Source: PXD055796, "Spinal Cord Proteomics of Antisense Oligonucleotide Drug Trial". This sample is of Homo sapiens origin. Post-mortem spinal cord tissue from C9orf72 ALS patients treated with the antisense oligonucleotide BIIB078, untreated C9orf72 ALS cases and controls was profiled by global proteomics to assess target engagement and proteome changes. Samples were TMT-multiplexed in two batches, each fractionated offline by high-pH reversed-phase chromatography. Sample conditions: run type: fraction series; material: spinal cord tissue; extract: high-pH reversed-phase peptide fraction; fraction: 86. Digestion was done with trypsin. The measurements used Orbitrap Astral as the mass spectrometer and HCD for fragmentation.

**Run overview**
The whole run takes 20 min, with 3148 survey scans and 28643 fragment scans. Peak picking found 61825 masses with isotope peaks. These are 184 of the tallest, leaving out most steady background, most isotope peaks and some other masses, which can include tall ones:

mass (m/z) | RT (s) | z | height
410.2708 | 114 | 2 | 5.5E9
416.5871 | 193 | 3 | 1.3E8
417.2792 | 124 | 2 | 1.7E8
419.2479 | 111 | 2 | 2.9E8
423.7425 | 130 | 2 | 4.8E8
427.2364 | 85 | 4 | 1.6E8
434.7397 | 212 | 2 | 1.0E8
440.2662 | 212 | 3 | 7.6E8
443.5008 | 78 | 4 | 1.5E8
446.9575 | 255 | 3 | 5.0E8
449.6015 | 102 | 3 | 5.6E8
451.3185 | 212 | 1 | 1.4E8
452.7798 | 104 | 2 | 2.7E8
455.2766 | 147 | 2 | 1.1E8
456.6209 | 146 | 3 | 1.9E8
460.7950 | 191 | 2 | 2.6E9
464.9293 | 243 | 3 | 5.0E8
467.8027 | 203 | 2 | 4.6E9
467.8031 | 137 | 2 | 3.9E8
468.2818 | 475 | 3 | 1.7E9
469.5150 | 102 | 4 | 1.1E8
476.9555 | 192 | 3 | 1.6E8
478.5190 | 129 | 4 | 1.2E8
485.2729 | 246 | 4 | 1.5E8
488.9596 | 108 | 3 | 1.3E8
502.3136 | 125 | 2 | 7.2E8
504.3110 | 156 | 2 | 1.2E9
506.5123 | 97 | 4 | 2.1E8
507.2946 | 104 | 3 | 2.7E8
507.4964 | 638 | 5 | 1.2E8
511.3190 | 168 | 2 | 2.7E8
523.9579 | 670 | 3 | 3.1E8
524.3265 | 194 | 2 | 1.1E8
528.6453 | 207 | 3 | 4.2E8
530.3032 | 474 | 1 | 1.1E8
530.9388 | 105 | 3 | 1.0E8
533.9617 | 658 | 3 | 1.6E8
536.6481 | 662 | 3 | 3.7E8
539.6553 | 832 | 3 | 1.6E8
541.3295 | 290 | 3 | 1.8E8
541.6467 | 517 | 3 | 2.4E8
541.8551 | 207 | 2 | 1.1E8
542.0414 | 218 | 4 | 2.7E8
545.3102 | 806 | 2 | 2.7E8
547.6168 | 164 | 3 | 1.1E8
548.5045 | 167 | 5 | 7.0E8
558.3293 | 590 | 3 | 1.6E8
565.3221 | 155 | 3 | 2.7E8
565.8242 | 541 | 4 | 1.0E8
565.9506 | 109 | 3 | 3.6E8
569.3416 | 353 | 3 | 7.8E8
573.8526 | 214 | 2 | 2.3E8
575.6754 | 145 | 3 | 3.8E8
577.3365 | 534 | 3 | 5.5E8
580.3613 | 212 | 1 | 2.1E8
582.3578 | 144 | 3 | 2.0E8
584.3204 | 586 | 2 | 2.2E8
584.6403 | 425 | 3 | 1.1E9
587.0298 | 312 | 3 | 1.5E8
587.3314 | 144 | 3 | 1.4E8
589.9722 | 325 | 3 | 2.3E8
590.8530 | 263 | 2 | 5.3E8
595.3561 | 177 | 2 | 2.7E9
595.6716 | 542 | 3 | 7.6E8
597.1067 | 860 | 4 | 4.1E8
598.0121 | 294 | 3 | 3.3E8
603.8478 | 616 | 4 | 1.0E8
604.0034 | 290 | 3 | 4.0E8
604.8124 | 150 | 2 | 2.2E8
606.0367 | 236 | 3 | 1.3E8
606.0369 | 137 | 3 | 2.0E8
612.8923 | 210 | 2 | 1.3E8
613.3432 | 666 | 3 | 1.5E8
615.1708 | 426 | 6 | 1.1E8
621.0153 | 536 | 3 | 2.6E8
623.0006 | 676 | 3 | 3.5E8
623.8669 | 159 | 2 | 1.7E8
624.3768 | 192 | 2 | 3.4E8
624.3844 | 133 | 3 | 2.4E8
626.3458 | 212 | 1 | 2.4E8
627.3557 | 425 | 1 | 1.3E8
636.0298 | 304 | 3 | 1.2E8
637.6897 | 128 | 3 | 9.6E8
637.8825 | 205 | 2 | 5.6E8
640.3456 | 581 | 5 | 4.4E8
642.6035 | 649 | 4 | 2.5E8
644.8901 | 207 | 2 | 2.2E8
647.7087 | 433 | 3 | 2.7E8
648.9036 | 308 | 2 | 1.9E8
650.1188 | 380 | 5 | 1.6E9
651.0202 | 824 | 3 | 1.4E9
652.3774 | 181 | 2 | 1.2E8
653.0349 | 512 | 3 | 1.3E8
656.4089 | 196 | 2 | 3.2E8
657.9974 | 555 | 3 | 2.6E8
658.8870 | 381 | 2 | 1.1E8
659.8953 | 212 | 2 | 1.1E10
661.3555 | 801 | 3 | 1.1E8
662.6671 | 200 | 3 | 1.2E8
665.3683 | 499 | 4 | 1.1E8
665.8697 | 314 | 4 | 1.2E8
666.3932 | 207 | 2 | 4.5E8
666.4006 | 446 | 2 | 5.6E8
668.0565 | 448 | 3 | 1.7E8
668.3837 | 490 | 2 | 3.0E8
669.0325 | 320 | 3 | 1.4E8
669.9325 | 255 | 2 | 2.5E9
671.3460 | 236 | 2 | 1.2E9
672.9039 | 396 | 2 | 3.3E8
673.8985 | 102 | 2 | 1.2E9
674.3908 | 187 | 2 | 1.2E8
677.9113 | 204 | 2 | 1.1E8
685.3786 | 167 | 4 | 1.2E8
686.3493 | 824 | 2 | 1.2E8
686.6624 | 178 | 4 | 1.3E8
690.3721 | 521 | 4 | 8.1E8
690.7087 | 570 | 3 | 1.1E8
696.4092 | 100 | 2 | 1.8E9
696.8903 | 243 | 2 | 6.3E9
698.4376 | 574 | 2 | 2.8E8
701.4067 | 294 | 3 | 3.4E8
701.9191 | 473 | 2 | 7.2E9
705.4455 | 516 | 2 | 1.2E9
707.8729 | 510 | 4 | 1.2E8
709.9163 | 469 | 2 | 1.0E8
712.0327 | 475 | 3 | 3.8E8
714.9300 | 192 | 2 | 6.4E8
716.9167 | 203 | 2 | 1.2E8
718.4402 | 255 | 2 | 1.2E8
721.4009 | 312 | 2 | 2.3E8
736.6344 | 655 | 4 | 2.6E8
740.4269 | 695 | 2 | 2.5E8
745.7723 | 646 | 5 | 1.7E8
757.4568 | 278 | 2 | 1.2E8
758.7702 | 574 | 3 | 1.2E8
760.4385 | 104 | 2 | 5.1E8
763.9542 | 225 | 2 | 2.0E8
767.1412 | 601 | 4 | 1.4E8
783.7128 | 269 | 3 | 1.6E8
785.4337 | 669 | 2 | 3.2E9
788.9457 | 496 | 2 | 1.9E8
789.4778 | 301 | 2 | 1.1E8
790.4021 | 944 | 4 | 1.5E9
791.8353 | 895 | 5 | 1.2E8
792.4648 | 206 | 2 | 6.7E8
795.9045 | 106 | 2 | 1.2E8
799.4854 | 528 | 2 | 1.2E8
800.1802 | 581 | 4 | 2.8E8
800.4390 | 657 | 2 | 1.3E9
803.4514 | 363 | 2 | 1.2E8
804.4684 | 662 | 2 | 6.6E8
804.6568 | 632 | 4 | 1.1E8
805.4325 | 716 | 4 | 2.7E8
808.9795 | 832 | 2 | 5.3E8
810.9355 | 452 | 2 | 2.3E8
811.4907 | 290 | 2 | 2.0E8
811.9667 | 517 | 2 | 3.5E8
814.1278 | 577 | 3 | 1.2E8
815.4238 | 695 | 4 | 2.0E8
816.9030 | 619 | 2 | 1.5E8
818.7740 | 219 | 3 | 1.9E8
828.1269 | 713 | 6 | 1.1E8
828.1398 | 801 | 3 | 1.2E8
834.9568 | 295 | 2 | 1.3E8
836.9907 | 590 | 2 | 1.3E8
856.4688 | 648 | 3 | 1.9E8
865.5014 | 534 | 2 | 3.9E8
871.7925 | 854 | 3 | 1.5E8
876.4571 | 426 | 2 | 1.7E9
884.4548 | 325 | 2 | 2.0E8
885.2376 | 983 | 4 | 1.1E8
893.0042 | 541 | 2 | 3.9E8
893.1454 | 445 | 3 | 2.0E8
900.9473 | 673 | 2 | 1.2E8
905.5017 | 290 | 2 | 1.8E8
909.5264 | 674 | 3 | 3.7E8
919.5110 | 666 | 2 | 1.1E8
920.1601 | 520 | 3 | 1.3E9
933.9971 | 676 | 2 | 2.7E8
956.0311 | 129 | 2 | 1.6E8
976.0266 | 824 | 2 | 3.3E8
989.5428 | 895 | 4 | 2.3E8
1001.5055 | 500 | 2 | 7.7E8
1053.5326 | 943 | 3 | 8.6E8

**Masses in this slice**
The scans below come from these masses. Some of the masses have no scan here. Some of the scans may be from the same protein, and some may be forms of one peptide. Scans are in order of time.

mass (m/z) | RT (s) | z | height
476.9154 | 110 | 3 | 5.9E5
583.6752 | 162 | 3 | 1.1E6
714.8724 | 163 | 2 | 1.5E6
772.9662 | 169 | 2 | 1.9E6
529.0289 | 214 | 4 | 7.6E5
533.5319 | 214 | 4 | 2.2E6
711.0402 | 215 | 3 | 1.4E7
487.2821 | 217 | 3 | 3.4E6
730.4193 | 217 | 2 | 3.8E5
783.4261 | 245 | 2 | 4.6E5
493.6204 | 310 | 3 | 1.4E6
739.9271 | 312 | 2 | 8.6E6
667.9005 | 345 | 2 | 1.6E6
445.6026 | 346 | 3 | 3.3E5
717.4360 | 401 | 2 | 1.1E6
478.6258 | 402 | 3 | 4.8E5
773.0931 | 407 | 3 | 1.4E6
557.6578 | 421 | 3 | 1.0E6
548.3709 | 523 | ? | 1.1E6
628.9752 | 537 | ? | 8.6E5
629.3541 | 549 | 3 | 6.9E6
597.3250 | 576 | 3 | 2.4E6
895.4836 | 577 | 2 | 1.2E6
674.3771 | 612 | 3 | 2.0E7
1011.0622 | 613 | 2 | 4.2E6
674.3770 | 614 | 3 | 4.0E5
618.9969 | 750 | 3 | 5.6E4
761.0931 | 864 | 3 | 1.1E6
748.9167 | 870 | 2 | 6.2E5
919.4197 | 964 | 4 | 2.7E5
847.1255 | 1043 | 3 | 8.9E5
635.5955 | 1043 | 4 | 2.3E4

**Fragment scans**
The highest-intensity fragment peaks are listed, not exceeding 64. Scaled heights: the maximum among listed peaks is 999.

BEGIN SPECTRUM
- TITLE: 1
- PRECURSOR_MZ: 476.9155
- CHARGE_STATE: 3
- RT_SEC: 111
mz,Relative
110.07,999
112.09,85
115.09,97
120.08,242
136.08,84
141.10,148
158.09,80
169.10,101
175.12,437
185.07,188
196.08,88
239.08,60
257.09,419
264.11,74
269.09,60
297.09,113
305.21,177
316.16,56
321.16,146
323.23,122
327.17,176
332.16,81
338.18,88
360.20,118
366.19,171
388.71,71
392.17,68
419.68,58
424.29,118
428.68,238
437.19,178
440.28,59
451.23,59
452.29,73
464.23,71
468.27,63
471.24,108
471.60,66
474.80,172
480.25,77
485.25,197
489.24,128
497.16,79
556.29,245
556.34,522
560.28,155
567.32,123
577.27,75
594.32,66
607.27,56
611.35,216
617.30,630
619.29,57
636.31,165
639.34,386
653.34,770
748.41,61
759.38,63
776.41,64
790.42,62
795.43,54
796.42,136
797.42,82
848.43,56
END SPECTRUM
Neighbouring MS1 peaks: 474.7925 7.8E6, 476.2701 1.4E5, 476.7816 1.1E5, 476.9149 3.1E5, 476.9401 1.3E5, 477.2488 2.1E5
Shortlist:
1. (tmtpro)-YGNHPAFYR, probability 99%
From: Glycoprotein endo-alpha-1,2-mannosidase (MANEA, Q5SRI9)
Annotated peaks:
  110.07 immonium H
  112.09 immonium R-17
  120.08 immonium F
  136.08 immonium Y
  141.10 int. PA-28
  158.09 y1-17
  169.10 int. PA
  175.12 y1
  305.21 cleaved tag
  316.16 int. PAF
  321.16 y2-17
  327.17 y5^2
  338.18 y2
  388.71 b4^2
  440.28 a1
  464.23 b6-17^2
  468.27 b1
  471.24 prec-17^3
  485.25 y3
  556.29 y4
  611.35 a3
  636.31 y5-17
  639.34 b3
  653.34 y5
  748.41 a4
  759.38 b4-17
  776.41 b4

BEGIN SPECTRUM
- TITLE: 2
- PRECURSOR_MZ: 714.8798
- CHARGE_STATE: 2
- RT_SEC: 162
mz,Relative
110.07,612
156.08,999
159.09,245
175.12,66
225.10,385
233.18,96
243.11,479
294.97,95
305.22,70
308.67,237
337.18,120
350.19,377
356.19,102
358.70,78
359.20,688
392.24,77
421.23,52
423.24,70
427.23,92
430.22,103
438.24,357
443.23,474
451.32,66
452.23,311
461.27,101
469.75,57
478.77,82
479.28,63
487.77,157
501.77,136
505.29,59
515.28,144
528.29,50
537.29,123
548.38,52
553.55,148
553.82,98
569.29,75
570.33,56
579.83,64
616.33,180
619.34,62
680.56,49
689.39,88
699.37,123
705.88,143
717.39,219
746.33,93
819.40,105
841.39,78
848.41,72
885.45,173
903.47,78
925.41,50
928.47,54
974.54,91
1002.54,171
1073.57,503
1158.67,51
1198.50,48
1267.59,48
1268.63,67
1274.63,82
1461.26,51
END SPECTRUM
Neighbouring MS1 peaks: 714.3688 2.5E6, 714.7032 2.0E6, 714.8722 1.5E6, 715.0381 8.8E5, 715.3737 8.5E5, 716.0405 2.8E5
Shortlist:
1. (tmtpro)-SSHTWVALSH, probability 99%
From: Sodium/potassium-transporting ATPase subunit alpha-3 (ATP1A3, P13637)
Annotated peaks:
  110.07 immonium H
  156.08 y1
  159.09 immonium W
  225.10 y2-18
  243.11 y2
  356.19 y3
  392.24 b1
  427.23 y4
  443.23 b5-18^2
  452.23 b5^2
  461.27 b2-18
  479.28 b2
  501.77 b6^2
  528.29 b7-18^2
  537.29 b7^2
  616.33 b3
  689.39 a4
  699.37 b4-18
  705.88 prec-18^2
  717.39 b4
  885.45 b5-18
  903.47 b5
  974.54 a6
  1002.54 b6
  1073.57 b7

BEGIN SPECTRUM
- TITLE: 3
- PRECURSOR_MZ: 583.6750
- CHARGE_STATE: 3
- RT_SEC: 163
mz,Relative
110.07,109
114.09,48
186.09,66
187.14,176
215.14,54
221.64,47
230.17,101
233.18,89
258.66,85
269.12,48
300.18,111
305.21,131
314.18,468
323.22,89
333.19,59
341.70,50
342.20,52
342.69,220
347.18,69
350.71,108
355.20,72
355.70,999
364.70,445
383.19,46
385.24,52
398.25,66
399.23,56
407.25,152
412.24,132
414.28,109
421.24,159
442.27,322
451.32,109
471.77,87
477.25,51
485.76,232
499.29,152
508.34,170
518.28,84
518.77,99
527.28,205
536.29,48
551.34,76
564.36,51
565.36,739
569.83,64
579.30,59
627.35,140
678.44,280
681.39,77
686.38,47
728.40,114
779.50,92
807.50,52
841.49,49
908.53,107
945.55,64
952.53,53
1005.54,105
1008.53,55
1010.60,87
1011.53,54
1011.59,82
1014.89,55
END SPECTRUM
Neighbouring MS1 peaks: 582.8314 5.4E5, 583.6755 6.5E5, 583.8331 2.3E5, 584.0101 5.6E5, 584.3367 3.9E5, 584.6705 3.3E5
Shortlist:
1. (tmtpro)-HGQTLETLGGK(tmtpro), probability 99%
From: Transforming growth factor-beta-induced protein ig-h3 (TGFBI, Q15582)
Annotated peaks:
  110.07 immonium H
  187.14 int. TL-28
  215.14 int. TL
  221.64 b1^2
  305.21 cleaved tag
  314.18 b3^2
  355.70 b4-18^2
  364.70 b4^2
  412.24 b5-18^2
  414.28 a1
  421.24 b5^2
  442.27 b1
  451.32 y1
  477.25 b6-17^2
  485.76 b6^2
  499.29 b2
  508.34 y2
  527.28 b7-18^2
  536.29 b7^2
  565.36 y3
  627.35 b3
  678.44 y4
  728.40 b4
  779.50 y5
  841.49 b5
  908.53 y6

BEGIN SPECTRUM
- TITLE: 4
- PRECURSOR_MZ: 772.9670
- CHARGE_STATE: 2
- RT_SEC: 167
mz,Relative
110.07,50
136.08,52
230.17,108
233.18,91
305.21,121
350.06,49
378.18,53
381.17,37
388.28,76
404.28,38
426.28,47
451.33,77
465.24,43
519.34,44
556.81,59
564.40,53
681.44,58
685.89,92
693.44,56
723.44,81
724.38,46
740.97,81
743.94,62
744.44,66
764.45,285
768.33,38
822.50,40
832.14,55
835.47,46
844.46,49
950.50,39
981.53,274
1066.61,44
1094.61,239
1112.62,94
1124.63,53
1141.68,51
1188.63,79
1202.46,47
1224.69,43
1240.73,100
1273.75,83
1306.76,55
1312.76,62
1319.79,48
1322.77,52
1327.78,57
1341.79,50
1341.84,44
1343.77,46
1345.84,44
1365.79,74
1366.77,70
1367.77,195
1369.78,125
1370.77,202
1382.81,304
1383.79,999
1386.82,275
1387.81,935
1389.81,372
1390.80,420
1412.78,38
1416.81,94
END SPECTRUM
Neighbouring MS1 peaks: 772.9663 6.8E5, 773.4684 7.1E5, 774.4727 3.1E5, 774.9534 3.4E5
Shortlist:
1. (tmtpro)-VYREELK(tmtpro), probability 95%
From: Annexin A1 (ANXA1, P04083)
Annotated peaks:
  136.08 immonium Y
  305.21 cleaved tag
  404.28 b1
  451.33 y1
  564.40 y2
  693.44 y3
  723.44 b3
  764.45 prec-17^2
  822.50 y4
  835.47 b4-17
  981.53 b5
  1066.61 a6
  1094.61 b6
  1124.63 y6-17

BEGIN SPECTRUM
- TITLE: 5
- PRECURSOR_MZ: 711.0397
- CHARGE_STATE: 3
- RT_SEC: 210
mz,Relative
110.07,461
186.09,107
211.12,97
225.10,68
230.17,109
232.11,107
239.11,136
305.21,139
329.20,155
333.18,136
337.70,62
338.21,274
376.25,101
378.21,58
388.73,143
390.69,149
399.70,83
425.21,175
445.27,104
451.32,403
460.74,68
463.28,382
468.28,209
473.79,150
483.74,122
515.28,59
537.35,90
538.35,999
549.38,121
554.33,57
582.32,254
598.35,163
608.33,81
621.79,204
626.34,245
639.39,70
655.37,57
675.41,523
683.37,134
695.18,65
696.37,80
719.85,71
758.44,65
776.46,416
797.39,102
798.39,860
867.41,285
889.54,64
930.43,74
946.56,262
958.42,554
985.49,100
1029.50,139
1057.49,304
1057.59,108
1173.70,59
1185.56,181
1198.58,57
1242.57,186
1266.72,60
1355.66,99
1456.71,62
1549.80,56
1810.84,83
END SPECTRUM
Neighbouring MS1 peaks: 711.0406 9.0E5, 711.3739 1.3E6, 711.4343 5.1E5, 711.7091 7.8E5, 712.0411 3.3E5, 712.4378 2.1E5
Shortlist:
1. (tmtpro)-YNTDC(cam)VQGLTHSK(tmtpro), probability 99%
From: Sodium/potassium-transporting ATPase subunit alpha-3 (ATP1A3, P13637)
Annotated peaks:
  110.07 immonium H
  186.09 int. QG
  211.12 int. TH-28
  225.10 int. HS
  239.11 int. TH
  305.21 cleaved tag
  329.20 y3-18^2
  338.21 y3^2
  388.73 y4^2
  445.27 y5^2
  451.32 y1
  468.28 b1
  473.79 y6^2
  538.35 y2
  554.33 a2
  582.32 b2
  655.37 a3
  675.41 y3
  683.37 b3
  758.44 y4-18
  776.46 y4
  797.39 b11^2
  798.39 b4
  889.54 y5
  930.43 a5
  946.56 y6
  958.42 b5
  1029.50 a6
  1057.49 b6
  1057.59 y7-17
  1173.70 y8
  1185.56 b7
  1242.57 b8
  1355.66 b9
  1456.71 b10
  1549.80 y11

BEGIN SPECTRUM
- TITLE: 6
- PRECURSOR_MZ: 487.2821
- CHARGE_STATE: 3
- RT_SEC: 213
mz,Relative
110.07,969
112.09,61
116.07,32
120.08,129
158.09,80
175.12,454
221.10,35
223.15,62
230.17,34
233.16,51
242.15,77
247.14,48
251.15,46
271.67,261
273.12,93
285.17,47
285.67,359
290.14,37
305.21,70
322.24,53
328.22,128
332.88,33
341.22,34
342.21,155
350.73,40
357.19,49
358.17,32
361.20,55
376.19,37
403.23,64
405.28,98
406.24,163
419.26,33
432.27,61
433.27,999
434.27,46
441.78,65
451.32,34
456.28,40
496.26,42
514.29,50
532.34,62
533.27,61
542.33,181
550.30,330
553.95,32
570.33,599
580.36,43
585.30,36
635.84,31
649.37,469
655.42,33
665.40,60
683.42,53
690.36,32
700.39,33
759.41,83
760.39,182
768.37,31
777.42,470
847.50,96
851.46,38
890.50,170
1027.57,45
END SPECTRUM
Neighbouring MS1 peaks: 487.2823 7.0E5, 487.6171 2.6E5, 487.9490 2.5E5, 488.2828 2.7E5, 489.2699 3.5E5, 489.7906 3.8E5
Shortlist:
1. (tmtpro)-QHIQVFIDR, probability 99%
From: ATP-binding cassette sub-family F member 3 (ABCF3, Q9NUQ8)
Annotated peaks:
  110.07 immonium H
  112.09 immonium R-17
  120.08 immonium F
  158.09 y1-17
  175.12 y1
  223.15 int. HI-28
  242.15 int. IQ
  247.14 int. VF
  251.15 int. HI
  273.12 y2-17
  285.67 b2^2
  290.14 y2
  305.21 cleaved tag
  341.22 int. IQV
  342.21 b3^2
  376.19 int. FID
  403.23 y3
  405.28 a1
  406.24 b4^2
  433.27 b1
  514.29 y8^2
  533.27 y4-17
  542.33 a2
  550.30 y4
  570.33 b2
  649.37 y5
  655.42 a3
  665.40 b3-18
  683.42 b3
  759.41 y6-18
  760.39 y6-17
  777.42 y6
  890.50 y7
  1027.57 y8

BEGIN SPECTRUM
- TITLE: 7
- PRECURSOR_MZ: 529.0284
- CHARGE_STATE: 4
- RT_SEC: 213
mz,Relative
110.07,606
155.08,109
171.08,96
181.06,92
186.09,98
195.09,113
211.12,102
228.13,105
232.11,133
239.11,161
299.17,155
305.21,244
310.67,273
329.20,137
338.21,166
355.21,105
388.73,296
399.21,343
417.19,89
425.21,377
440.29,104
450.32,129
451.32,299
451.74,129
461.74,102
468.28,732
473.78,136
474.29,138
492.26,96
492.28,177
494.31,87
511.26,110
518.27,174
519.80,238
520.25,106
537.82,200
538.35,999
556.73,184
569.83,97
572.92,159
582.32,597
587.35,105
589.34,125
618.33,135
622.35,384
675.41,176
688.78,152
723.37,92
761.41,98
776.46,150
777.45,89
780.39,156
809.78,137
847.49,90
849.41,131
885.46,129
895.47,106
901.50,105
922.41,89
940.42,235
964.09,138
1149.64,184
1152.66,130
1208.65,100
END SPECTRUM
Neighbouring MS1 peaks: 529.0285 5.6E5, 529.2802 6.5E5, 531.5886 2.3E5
Against scan 5, this peptide measures about 18.01 Da lighter. Shared peaks include scan 5's b2, y1, y2, y3, y3^2, y4, y4^2 and y6^2. Shifted by that mass: scan 5's b4 to 780.39, b5 to 940.42.
Shortlist:
1. (tmtpro)-YNT(-h2o)DC(cam)VQGLTHSK(tmtpro), probability 55%
2. (tmtpro)-YNTD(-h2o)C(cam)VQGLTHSK(tmtpro), probability 35%
From: Sodium/potassium-transporting ATPase subunit alpha-3 (ATP1A3, P13637)
Annotated peaks, taking the likeliest candidate:
  110.07 immonium H
  186.09 int. QG
  211.12 int. TH-28
  228.13 int. VQ
  239.11 int. TH
  299.17 int. QGL
  305.21 cleaved tag
  329.20 y3-18^2
  338.21 y3^2
  388.73 y4^2
  440.29 a1
  451.32 y1
  468.28 b1
  473.78 y6^2
  511.26 y11^3
  537.82 y7^2
  538.35 y2
  582.32 b2
  587.35 y8^2
  675.41 y3
  776.46 y4
  780.39 b4
  922.41 b5-18
  940.42 b5

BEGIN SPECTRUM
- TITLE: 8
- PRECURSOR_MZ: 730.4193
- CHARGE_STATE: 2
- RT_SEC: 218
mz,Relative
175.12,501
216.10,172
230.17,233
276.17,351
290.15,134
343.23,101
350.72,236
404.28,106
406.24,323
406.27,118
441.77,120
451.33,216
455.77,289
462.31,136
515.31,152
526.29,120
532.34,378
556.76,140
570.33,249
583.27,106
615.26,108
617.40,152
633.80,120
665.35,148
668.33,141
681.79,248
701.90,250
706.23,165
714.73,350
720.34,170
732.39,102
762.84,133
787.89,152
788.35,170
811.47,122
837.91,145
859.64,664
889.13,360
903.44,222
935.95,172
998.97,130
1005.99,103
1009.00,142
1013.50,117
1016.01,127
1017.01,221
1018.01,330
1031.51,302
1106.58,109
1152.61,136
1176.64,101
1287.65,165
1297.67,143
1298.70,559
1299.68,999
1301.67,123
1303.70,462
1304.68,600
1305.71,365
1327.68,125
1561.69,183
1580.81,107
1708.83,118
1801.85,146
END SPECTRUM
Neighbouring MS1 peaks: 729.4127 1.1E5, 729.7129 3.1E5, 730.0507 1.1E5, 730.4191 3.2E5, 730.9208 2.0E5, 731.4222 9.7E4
The same neutral mass as scan 6, at another charge and at about the same time. The peaks in common include that scan's b2, b4^2, y1 and y2.
Shortlist:
1. (tmtpro)-QHIQVFIDR, probability 90%
From: ATP-binding cassette sub-family F member 3 (ABCF3, Q9NUQ8)
Annotated peaks:
  175.12 y1
  290.15 y2
  406.24 b4^2
  455.77 b5^2
  570.33 b2
  811.47 b4

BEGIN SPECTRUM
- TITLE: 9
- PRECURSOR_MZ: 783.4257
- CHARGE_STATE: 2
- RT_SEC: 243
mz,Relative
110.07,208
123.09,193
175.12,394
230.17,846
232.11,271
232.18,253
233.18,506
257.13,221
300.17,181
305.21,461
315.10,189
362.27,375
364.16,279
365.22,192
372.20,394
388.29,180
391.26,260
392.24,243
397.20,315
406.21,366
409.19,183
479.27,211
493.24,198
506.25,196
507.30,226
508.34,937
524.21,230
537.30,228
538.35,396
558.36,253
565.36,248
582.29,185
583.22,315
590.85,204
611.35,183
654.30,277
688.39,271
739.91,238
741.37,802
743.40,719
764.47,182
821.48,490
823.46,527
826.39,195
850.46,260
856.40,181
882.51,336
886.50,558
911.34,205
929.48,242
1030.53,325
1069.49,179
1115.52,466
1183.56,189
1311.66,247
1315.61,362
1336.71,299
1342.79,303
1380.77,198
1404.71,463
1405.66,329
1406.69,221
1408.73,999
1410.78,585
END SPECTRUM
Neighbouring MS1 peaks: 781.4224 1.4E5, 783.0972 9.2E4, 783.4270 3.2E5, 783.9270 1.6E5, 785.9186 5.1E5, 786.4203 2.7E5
Shortlist:
1. (tmtpro)-SSTYWEGK(tmtpro), probability 98%
From: Threonine--tRNA ligase 1, cytoplasmic (TARS1, P26639)
Annotated peaks:
  305.21 cleaved tag
  392.24 b1
  479.27 b2
  508.34 y2
  743.40 b4
  823.46 y4
  929.48 b5
  1115.52 b7

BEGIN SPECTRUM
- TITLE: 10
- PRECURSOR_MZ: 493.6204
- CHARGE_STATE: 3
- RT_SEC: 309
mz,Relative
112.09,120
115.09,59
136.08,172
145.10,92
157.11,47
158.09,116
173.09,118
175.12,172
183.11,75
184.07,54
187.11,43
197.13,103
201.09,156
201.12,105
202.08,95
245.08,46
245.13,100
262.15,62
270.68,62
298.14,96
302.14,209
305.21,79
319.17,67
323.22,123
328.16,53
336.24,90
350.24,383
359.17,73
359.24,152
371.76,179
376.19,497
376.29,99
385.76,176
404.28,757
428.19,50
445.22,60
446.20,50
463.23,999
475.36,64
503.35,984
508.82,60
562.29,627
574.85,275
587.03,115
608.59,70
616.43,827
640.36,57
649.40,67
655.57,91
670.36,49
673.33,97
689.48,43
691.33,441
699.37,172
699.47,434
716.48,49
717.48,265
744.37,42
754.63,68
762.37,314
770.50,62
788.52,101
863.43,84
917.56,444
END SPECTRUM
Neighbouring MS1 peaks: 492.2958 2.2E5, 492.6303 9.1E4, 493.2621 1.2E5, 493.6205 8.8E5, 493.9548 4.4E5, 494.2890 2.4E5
Shortlist:
1. (tmtpro)-VVLTAEVSGGSR, probability 99%
From: Sortilin (SORT1, Q99523)
Annotated peaks:
  112.09 immonium R-17
  145.10 int. TA-28
  157.11 y1-18
  158.09 y1-17
  173.09 int. TA
  175.12 y1
  184.07 int. SGG-18
  187.11 int. VS
  201.09 int. AE
  202.08 int. SGG
  245.13 y2-17
  262.15 y2
  302.14 int. TAE
  305.21 cleaved tag
  319.17 y3
  359.17 y4-17
  376.19 y4
  376.29 a1
  404.28 b1
  445.22 y5-18
  446.20 y5-17
  463.23 y5
  475.36 a2
  503.35 b2
  562.29 y6
  616.43 b3
  673.33 y7-18
  689.48 a4
  691.33 y7
  699.47 b4-18
  717.48 b4
  744.37 y8-18
  762.37 y8
  770.50 b5-18
  788.52 b5
  863.43 y9
  917.56 b6

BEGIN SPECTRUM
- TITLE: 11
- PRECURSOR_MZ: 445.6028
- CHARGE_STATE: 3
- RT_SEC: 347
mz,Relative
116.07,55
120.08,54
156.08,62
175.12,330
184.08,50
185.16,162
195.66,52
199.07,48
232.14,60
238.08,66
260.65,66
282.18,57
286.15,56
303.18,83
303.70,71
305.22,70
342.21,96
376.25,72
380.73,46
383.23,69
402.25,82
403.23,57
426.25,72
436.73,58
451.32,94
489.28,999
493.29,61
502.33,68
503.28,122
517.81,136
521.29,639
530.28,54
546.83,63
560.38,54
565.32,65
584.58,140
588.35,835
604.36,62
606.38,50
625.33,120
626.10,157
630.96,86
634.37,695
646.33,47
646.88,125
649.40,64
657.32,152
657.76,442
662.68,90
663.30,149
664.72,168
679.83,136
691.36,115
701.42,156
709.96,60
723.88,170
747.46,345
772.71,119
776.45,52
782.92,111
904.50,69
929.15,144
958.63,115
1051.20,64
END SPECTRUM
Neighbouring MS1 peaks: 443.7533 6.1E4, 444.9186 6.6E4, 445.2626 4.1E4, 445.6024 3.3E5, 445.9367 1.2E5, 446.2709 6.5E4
Shortlist:
1. (tmtpro)-ESLLVSVQR, probability 99%
From: Nuclear distribution protein nudE-like 1 (NDEL1, Q9GZM8)
Annotated peaks:
  175.12 y1
  286.15 y2-17
  303.18 y2
  305.22 cleaved tag
  342.21 y6-18^2
  402.25 y3
  489.28 y4
  493.29 a2
  503.28 b2-18
  521.29 b2
  588.35 y5
  606.38 a3
  634.37 b3
  701.42 y6
  747.46 b4

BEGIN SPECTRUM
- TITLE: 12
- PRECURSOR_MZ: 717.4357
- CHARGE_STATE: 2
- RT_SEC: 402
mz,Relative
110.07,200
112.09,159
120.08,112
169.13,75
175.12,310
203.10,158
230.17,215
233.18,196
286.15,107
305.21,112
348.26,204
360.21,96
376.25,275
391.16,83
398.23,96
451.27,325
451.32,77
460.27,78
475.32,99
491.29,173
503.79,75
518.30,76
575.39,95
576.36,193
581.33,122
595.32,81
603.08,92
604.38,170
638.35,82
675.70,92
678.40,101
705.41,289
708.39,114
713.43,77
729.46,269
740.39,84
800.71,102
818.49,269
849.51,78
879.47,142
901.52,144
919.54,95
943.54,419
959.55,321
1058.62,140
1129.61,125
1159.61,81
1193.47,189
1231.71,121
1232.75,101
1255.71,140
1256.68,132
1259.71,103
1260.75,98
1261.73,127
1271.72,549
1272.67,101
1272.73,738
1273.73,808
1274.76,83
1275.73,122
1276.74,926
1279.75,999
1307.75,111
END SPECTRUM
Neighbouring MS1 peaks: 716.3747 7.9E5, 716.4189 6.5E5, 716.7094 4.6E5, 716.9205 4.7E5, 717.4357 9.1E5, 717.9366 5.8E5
Shortlist:
1. (tmtpro)-AVTELTVIQR, probability 99%
From: Transmembrane protein 132E (TMEM132E, Q6IEE7)
Annotated peaks:
  112.09 immonium R-17
  175.12 y1
  286.15 y2-17
  305.21 cleaved tag
  348.26 a1
  376.25 b1
  475.32 b2
  576.36 b3
  705.41 b4
  729.46 y6
  818.49 b5
  901.52 b6-18
  919.54 b6
  959.55 y8
  1058.62 y9

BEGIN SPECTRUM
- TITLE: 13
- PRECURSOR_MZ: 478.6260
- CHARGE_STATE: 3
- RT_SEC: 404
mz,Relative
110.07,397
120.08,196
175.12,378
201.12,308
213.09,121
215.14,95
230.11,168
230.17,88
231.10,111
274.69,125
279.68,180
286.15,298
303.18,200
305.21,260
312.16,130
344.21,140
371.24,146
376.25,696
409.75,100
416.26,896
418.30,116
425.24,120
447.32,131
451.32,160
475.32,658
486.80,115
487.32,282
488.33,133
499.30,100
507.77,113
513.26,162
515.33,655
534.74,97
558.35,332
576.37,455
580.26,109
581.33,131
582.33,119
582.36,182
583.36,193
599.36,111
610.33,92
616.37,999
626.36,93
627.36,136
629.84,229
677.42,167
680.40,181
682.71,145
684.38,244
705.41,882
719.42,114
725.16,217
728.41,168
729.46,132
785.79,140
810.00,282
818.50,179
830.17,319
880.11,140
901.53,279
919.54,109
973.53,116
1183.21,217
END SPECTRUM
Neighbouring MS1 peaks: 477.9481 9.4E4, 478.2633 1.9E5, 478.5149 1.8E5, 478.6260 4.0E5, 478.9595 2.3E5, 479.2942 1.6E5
Same neutral mass as scan 12, at another charge and at about the same time. Shared peaks include scan 12's b1, b2, b3, b4, b5, b6, y1 and y6.
Shortlist:
1. (tmtpro)-AVTELTVIQR, probability 99%
From: Transmembrane protein 132E (TMEM132E, Q6IEE7)
Annotated peaks:
  175.12 y1
  201.12 int. VT
  213.09 int. TE-18
  215.14 int. LT
  231.10 int. TE
  286.15 y2-17
  303.18 y2
  305.21 cleaved tag
  376.25 b1
  416.26 y3
  447.32 a2
  475.32 b2
  515.33 y4
  558.35 b3-18
  576.37 b3
  599.36 y5-17
  616.37 y5
  677.42 a4
  705.41 b4
  729.46 y6
  818.50 b5
  901.53 b6-18
  919.54 b6

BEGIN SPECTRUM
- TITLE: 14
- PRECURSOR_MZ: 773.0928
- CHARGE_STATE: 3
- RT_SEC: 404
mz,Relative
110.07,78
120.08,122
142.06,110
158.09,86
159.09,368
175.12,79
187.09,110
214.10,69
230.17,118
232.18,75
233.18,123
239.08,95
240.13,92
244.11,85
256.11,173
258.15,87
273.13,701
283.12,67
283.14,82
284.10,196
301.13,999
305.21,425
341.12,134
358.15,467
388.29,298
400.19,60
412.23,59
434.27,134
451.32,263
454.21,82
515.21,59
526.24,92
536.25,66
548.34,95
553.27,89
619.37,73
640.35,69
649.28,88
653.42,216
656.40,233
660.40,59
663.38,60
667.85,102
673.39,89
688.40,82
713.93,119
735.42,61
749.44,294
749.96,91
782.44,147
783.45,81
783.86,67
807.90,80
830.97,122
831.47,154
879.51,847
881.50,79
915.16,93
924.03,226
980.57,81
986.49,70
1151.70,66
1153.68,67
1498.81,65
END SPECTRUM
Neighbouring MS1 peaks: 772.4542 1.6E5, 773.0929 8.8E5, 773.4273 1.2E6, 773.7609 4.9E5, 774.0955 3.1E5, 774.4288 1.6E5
Shortlist:
1. NWGLSVYADK(tmtpro)PETTK(tmtpro), probability 99%
From: Alpha-1-acid glycoprotein 1 (ORM1, P02763)
Annotated peaks:
  159.09 immonium W
  240.13 int. GLS-18
  244.11 int. WG
  258.15 int. GLS
  273.13 a2
  283.12 b2-18
  284.10 b2-17
  301.13 b2
  305.21 cleaved tag
  341.12 b3-17
  358.15 b3
  451.32 y1
  454.21 b4-17
  548.34 int. DK(tmtpro)
  619.37 int. ADK(tmtpro)
  653.42 y3
  656.40 y6^2
  713.93 y7^2
  749.44 y8^2
  782.44 int. YADK(tmtpro)
  830.97 y9^2
  831.47 y9^2 13C
  879.51 y5
  924.03 y11^2
  980.57 y12^2

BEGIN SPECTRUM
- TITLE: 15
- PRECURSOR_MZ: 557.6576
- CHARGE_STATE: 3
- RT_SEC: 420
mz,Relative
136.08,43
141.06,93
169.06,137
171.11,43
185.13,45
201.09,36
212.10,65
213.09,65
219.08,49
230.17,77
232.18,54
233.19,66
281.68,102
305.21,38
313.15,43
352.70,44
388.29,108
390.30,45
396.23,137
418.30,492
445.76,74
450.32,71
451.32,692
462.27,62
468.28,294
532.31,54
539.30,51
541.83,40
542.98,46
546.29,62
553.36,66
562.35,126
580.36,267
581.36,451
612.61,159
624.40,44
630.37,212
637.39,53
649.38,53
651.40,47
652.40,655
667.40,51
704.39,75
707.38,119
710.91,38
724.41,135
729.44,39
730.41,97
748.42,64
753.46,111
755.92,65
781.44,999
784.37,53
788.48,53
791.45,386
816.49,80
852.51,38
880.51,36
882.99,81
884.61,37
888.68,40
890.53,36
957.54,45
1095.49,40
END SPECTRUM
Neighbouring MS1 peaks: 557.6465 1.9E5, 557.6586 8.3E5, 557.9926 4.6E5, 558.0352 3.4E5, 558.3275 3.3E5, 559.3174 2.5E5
Shortlist:
1. (tmtpro)-YLAEVAT(-h2o)GEK(tmtpro), probability 85%
2. something else, probability 15%
From: 14-3-3 protein gamma (YWHAG, P61981)
Annotated peaks:
  136.08 immonium Y
  141.06 int. T(-h2o)G
  171.11 int. VA
  185.13 int. LA
  201.09 int. AE
  212.10 int. AT(-h2o)G
  281.68 y2-18^2
  305.21 cleaved tag
  396.23 y5^2
  445.76 y6^2
  451.32 y1
  468.28 b1
  553.36 a2
  562.35 y2-18
  580.36 y2
  581.36 b2
  624.40 a3
  637.39 y3
  652.40 b3
  781.44 b4
  791.45 y5
  852.51 a5
  880.51 b5
  890.53 y6

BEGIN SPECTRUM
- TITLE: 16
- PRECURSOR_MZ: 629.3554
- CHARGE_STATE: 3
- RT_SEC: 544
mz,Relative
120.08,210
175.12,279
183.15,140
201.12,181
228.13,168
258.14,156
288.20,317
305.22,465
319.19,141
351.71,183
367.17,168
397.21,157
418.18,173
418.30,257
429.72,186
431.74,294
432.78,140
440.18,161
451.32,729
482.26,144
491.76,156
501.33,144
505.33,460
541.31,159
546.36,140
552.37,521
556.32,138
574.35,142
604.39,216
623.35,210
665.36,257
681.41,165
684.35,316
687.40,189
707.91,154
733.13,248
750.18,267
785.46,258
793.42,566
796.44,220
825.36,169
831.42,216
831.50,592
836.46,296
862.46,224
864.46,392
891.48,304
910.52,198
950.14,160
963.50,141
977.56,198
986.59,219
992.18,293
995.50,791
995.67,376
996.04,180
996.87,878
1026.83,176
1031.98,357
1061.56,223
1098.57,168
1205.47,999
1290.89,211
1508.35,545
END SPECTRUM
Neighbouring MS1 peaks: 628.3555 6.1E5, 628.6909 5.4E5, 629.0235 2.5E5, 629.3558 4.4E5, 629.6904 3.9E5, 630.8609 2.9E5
Shortlist:
1. (tmtpro)-SLC(cam)QAILDETK(tmtpro), probability 99%
From: Annexin A1 (ANXA1, P04083)
Annotated peaks:
  305.22 cleaved tag
  451.32 y1
  505.33 b2
  552.37 y2
  623.35 prec-18^3
  665.36 b3
  681.41 y3
  793.42 b4
  796.44 y4
  864.46 b5
  977.56 b6

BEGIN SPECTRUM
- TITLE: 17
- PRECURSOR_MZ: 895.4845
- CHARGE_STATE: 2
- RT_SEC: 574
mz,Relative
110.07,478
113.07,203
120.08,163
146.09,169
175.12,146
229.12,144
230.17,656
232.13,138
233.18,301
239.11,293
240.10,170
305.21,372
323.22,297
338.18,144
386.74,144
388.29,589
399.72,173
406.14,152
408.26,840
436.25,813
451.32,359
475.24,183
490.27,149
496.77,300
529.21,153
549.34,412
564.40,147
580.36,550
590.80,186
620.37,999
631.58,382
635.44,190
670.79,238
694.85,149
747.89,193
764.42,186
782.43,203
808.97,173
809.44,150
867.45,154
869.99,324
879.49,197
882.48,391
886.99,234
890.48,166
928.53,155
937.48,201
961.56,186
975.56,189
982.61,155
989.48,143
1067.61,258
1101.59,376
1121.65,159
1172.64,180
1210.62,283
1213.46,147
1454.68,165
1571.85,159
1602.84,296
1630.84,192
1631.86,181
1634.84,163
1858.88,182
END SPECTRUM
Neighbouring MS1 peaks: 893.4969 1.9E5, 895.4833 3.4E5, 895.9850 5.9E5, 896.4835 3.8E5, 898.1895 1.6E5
Shortlist:
1. (tmtpro)-MLAFDVNDEK(tmtpro), probability 99%
From: Alpha-1-acid glycoprotein 1 (ORM1, P02763)
Annotated peaks:
  120.08 immonium F
  305.21 cleaved tag
  408.26 a1
  436.25 b1
  451.32 y1
  549.34 b2
  580.36 y2
  620.37 b3
  809.44 y4
  882.48 b5
  886.99 prec-17^2
  890.48 y5-18
  1210.62 b8

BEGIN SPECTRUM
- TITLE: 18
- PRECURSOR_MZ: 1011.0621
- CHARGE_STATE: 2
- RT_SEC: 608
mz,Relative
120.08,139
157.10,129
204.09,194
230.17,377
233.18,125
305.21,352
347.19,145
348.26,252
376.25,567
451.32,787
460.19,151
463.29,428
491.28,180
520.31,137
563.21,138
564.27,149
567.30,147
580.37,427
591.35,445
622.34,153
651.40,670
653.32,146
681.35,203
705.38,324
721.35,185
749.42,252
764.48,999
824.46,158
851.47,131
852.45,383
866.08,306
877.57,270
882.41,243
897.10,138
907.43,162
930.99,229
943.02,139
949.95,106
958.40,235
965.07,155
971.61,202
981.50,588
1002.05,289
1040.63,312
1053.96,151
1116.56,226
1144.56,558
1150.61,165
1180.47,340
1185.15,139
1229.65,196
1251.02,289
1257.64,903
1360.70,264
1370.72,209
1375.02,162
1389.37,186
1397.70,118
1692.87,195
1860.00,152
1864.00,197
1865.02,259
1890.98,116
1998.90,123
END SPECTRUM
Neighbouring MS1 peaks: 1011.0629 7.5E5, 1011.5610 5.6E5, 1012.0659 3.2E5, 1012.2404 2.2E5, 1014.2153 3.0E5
Shortlist:
1. (tmtpro)-ASGANFEYIIAEK(tmtpro), probability 99%
From: Enoyl-CoA hydratase, mitochondrial (ECHS1, P30084)
Annotated peaks:
  120.08 immonium F
  305.21 cleaved tag
  348.26 a1
  376.25 b1
  451.32 y1
  463.29 b2
  520.31 b3
  580.37 y2
  591.35 b4
  651.40 y3
  705.38 b5
  764.48 y4
  824.46 a6
  852.45 b6
  877.57 y5
  981.50 b7
  1002.05 prec-18^2
  1040.63 y6
  1116.56 a8
  1144.56 b8
  1229.65 a9
  1257.64 b9
  1370.72 b10

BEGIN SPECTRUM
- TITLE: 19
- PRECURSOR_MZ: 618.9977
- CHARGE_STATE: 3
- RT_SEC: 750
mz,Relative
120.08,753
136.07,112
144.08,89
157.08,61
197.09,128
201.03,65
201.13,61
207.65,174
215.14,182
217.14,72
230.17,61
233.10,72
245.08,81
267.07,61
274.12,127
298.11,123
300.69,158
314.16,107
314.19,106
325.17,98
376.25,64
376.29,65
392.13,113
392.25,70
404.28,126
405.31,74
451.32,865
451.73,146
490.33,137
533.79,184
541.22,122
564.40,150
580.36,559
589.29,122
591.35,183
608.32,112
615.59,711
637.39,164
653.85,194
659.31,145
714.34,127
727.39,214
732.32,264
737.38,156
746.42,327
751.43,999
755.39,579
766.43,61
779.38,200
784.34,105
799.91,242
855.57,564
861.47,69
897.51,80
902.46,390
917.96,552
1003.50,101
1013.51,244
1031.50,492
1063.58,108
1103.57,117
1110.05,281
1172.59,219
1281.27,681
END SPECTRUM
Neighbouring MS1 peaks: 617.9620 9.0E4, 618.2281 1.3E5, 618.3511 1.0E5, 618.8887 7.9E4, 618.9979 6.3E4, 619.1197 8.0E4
Shortlist:
1. (tmtpro)-SSEFFEMLEK(tmtpro), probability 90%
From: Rap1 GTPase-activating protein 2 (RAP1GAP2, Q684P5)
Annotated peaks:
  120.08 immonium F
  392.25 b1
  451.32 y1
  580.36 y2
  608.32 b3
  727.39 a4
  737.38 b4-18
  755.39 b4
  902.46 b5
  1003.50 a6
  1031.50 b6

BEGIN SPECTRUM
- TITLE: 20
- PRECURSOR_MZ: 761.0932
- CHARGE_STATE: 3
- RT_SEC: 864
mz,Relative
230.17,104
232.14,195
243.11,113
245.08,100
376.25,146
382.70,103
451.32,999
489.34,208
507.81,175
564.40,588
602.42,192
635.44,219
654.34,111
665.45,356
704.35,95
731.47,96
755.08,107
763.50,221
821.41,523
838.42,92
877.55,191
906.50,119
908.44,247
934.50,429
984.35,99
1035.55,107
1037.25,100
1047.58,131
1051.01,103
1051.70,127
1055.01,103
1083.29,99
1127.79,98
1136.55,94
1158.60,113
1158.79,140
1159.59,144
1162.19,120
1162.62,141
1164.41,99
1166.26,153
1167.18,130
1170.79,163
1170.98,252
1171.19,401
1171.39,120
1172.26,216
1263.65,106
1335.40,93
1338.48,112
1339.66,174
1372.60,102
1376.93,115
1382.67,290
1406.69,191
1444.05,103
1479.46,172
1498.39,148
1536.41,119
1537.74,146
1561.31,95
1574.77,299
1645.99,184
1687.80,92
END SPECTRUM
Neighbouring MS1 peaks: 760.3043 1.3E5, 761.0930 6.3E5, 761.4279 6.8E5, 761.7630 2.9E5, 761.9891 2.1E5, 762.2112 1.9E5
Shortlist:
1. (tmtpro)-ALC(cam)DGLIDELNQALK(tmtpro), probability 99%
From: Enoyl-CoA hydratase, mitochondrial (ECHS1, P30084)
Annotated peaks:
  376.25 b1
  451.32 y1
  489.34 b2
  564.40 y2
  635.44 y3
  755.08 prec-18^3
  763.50 y4
  821.41 b5
  877.55 y5
  906.50 a6
  934.50 b6
  1047.58 b7
  1162.62 b8

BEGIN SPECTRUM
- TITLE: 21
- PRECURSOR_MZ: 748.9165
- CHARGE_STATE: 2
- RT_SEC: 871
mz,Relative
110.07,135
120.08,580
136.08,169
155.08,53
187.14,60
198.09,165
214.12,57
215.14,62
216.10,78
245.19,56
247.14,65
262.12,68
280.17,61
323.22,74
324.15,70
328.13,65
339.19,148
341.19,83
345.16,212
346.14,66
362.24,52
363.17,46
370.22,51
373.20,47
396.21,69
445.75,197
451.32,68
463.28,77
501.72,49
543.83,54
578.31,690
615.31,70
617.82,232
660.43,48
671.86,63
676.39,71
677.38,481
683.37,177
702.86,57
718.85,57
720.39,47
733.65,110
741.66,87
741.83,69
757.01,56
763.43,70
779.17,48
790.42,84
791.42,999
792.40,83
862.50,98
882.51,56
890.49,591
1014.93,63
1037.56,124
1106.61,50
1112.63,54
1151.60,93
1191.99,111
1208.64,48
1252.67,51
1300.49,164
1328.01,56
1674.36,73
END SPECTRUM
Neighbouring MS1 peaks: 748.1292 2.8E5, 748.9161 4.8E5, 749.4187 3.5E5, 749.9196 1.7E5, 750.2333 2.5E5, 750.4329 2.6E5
Shortlist:
1. (tmtpro)-GTDVNVFNTIL, probability 99%
From: Annexin A1 (ANXA1, P04083)
Annotated peaks:
  120.08 immonium F
  187.14 int. TI-28
  198.09 int. NT-18
  214.12 int. VN
  215.14 int. TI
  216.10 int. NT
  245.19 y2
  247.14 int. VF
  262.12 int. FN
  345.16 int. FNT-18
  362.24 b1
  363.17 int. FNT
  463.28 b2
  578.31 b3
  677.38 b4
  763.43 a5
  791.42 b5
  890.49 b6
  1037.56 b7
  1151.60 b8

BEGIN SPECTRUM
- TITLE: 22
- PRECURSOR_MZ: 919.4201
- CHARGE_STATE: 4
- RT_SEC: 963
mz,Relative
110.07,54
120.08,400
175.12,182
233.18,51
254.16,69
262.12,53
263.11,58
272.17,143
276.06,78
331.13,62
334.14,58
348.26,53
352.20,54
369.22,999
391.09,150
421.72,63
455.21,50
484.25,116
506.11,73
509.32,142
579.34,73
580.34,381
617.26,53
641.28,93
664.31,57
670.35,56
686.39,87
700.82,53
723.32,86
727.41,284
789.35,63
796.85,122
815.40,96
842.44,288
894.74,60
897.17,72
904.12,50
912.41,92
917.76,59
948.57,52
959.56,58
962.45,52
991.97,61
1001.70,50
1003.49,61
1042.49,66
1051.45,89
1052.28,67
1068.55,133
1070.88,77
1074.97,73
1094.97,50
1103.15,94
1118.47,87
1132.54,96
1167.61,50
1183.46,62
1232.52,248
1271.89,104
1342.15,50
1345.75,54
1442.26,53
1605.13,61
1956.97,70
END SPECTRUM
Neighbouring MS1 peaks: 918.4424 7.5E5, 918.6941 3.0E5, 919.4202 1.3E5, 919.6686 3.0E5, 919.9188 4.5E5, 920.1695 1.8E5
Shortlist:
1. (tmtpro)-GFAFDC(cam)DDVNFTTDNLC(cam)FVGLM(ox)SMIDPPR, probability 80%
2. (tmtpro)-GFAFDC(cam)DDVNFTTDNLC(cam)FVGLMSM(ox)IDPPR, probability 10%
From: Sodium/potassium-transporting ATPase subunit alpha-3 (ATP1A3, P13637)
Annotated peaks, taking the likeliest candidate:
  120.08 immonium F
  175.12 y1
  254.16 y2-18
  262.12 int. NF
  272.17 y2
  276.06 int. DC(cam)
  331.13 int. TDN
  334.14 int. AFD
  352.20 y3-17
  369.22 y3
  484.25 y4
  506.11 int. DC(cam)DD
  580.34 b3
  727.41 b4
  815.40 y7
  842.44 b5
  962.45 y8
  1068.55 y10-64
  1132.54 y10
  1167.61 y11-64
  1232.52 b8

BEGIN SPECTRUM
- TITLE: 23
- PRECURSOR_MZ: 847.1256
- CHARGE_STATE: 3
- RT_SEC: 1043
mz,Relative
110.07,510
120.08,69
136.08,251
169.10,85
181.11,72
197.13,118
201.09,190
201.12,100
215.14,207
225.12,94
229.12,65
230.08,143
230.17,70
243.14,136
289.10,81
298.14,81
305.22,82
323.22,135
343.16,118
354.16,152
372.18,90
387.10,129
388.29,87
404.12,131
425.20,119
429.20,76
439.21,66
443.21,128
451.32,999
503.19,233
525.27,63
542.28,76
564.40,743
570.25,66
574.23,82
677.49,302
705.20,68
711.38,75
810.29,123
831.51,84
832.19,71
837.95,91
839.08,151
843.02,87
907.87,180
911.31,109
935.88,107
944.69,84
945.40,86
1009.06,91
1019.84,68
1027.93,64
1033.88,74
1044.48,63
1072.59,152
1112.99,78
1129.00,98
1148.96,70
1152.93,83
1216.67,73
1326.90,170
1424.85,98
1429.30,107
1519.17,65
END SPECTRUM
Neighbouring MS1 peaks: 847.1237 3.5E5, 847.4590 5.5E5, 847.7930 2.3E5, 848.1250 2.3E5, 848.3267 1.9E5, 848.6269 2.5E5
Shortlist:
1. ELEAVC(cam)QDVLSLLDNYLIK(tmtpro), probability 99%
From: 14-3-3 protein gamma (YWHAG, P61981)
Annotated peaks:
  136.08 immonium Y
  215.14 a2
  225.12 b2-18
  243.14 b2
  305.22 cleaved tag
  343.16 int. QDV
  354.16 b3-18
  372.18 b3
  404.12 int. C(cam)QD
  425.20 b4-18
  443.21 b4
  451.32 y1
  503.19 int. VC(cam)QD
  542.28 b5
  564.40 y2
  677.49 y3
  945.40 b8
  1044.48 b9

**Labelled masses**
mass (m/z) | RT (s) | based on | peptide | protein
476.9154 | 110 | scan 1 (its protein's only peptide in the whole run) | (tmtpro)-YGNHPAFYR | MANEA (rests on one peptide)
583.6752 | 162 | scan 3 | (tmtpro)-HGQTLETLGGK(tmtpro) | TGFBI
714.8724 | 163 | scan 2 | (tmtpro)-SSHTWVALSH | ATP1A3
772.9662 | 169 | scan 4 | (tmtpro)-VYREELK(tmtpro) | ANXA1
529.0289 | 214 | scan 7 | (tmtpro)-YNT(-h2o)DC(cam)VQGLTHSK(tmtpro) (site uncertain) | ATP1A3
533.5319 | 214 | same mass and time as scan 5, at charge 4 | (tmtpro)-YNTDC(cam)VQGLTHSK(tmtpro) | ATP1A3
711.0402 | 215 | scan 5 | (tmtpro)-YNTDC(cam)VQGLTHSK(tmtpro) | ATP1A3
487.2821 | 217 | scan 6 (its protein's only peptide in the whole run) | (tmtpro)-QHIQVFIDR | ABCF3 (rests on one peptide)
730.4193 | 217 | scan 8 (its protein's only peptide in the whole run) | (tmtpro)-QHIQVFIDR | ABCF3 (rests on one peptide)
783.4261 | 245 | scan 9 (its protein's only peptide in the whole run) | (tmtpro)-SSTYWEGK(tmtpro) | TARS1 (rests on one peptide)
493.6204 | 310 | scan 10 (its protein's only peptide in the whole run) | (tmtpro)-VVLTAEVSGGSR | SORT1 (rests on one peptide)
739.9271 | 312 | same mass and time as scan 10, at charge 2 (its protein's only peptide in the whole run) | (tmtpro)-VVLTAEVSGGSR | SORT1 (rests on one peptide)
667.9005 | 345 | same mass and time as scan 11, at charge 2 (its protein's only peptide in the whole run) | (tmtpro)-ESLLVSVQR | NDEL1 (rests on one peptide)
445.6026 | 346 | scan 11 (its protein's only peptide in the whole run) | (tmtpro)-ESLLVSVQR | NDEL1 (rests on one peptide)
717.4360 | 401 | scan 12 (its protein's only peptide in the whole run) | (tmtpro)-AVTELTVIQR | TMEM132E (rests on one peptide)
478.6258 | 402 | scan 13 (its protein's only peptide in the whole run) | (tmtpro)-AVTELTVIQR | TMEM132E (rests on one peptide)
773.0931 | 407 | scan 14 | NWGLSVYADK(tmtpro)PETTK(tmtpro) | ORM1
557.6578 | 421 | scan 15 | (tmtpro)-YLAEVAT(-h2o)GEK(tmtpro) | YWHAG
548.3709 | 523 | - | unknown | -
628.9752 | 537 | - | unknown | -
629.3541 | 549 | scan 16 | (tmtpro)-SLC(cam)QAILDETK(tmtpro) | ANXA1
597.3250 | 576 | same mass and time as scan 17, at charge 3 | (tmtpro)-MLAFDVNDEK(tmtpro) | ORM1
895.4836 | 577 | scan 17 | (tmtpro)-MLAFDVNDEK(tmtpro) | ORM1
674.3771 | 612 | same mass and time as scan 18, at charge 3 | (tmtpro)-ASGANFEYIIAEK(tmtpro) | ECHS1
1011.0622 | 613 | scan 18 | (tmtpro)-ASGANFEYIIAEK(tmtpro) | ECHS1
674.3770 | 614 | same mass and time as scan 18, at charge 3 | (tmtpro)-ASGANFEYIIAEK(tmtpro) | ECHS1
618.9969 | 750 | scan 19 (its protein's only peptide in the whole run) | (tmtpro)-SSEFFEMLEK(tmtpro) | RAP1GAP2 (rests on one peptide)
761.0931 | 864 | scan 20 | (tmtpro)-ALC(cam)DGLIDELNQALK(tmtpro) | ECHS1
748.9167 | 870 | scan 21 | (tmtpro)-GTDVNVFNTIL | ANXA1
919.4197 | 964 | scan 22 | (tmtpro)-GFAFDC(cam)DDVNFTTDNLC(cam)FVGLM(ox)SMIDPPR (site uncertain) | ATP1A3
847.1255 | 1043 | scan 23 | ELEAVC(cam)QDVLSLLDNYLIK(tmtpro) | YWHAG
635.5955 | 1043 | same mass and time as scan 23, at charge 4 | ELEAVC(cam)QDVLSLLDNYLIK(tmtpro) | YWHAG

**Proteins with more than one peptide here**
- Scans 2, 5, 7 and 22: 3 peptides of Sodium/potassium-transporting ATPase subunit alpha-3 (ATP1A3, P13637). These scans cover residues 45-57, 404-413 and 558-586 of its 1013 residues.
- Scans 4, 16 and 21: 3 peptides of Annexin A1 (ANXA1, P04083). These scans cover residues 155-161, 215-225 and 322-332 of its 346 residues.
- Scans 14 and 17: 2 peptides of Alpha-1-acid glycoprotein 1 (ORM1, P02763). These scans cover residues 129-153 of its 201 residues.
- Scans 15 and 23: 2 peptides of 14-3-3 protein gamma (YWHAG, P61981). These scans cover residues 92-110 and 133-142 of its 247 residues.
- Scans 18 and 20: 2 peptides of Enoyl-CoA hydratase, mitochondrial (ECHS1, P30084). These scans cover residues 28-40 and 60-74 of its 290 residues.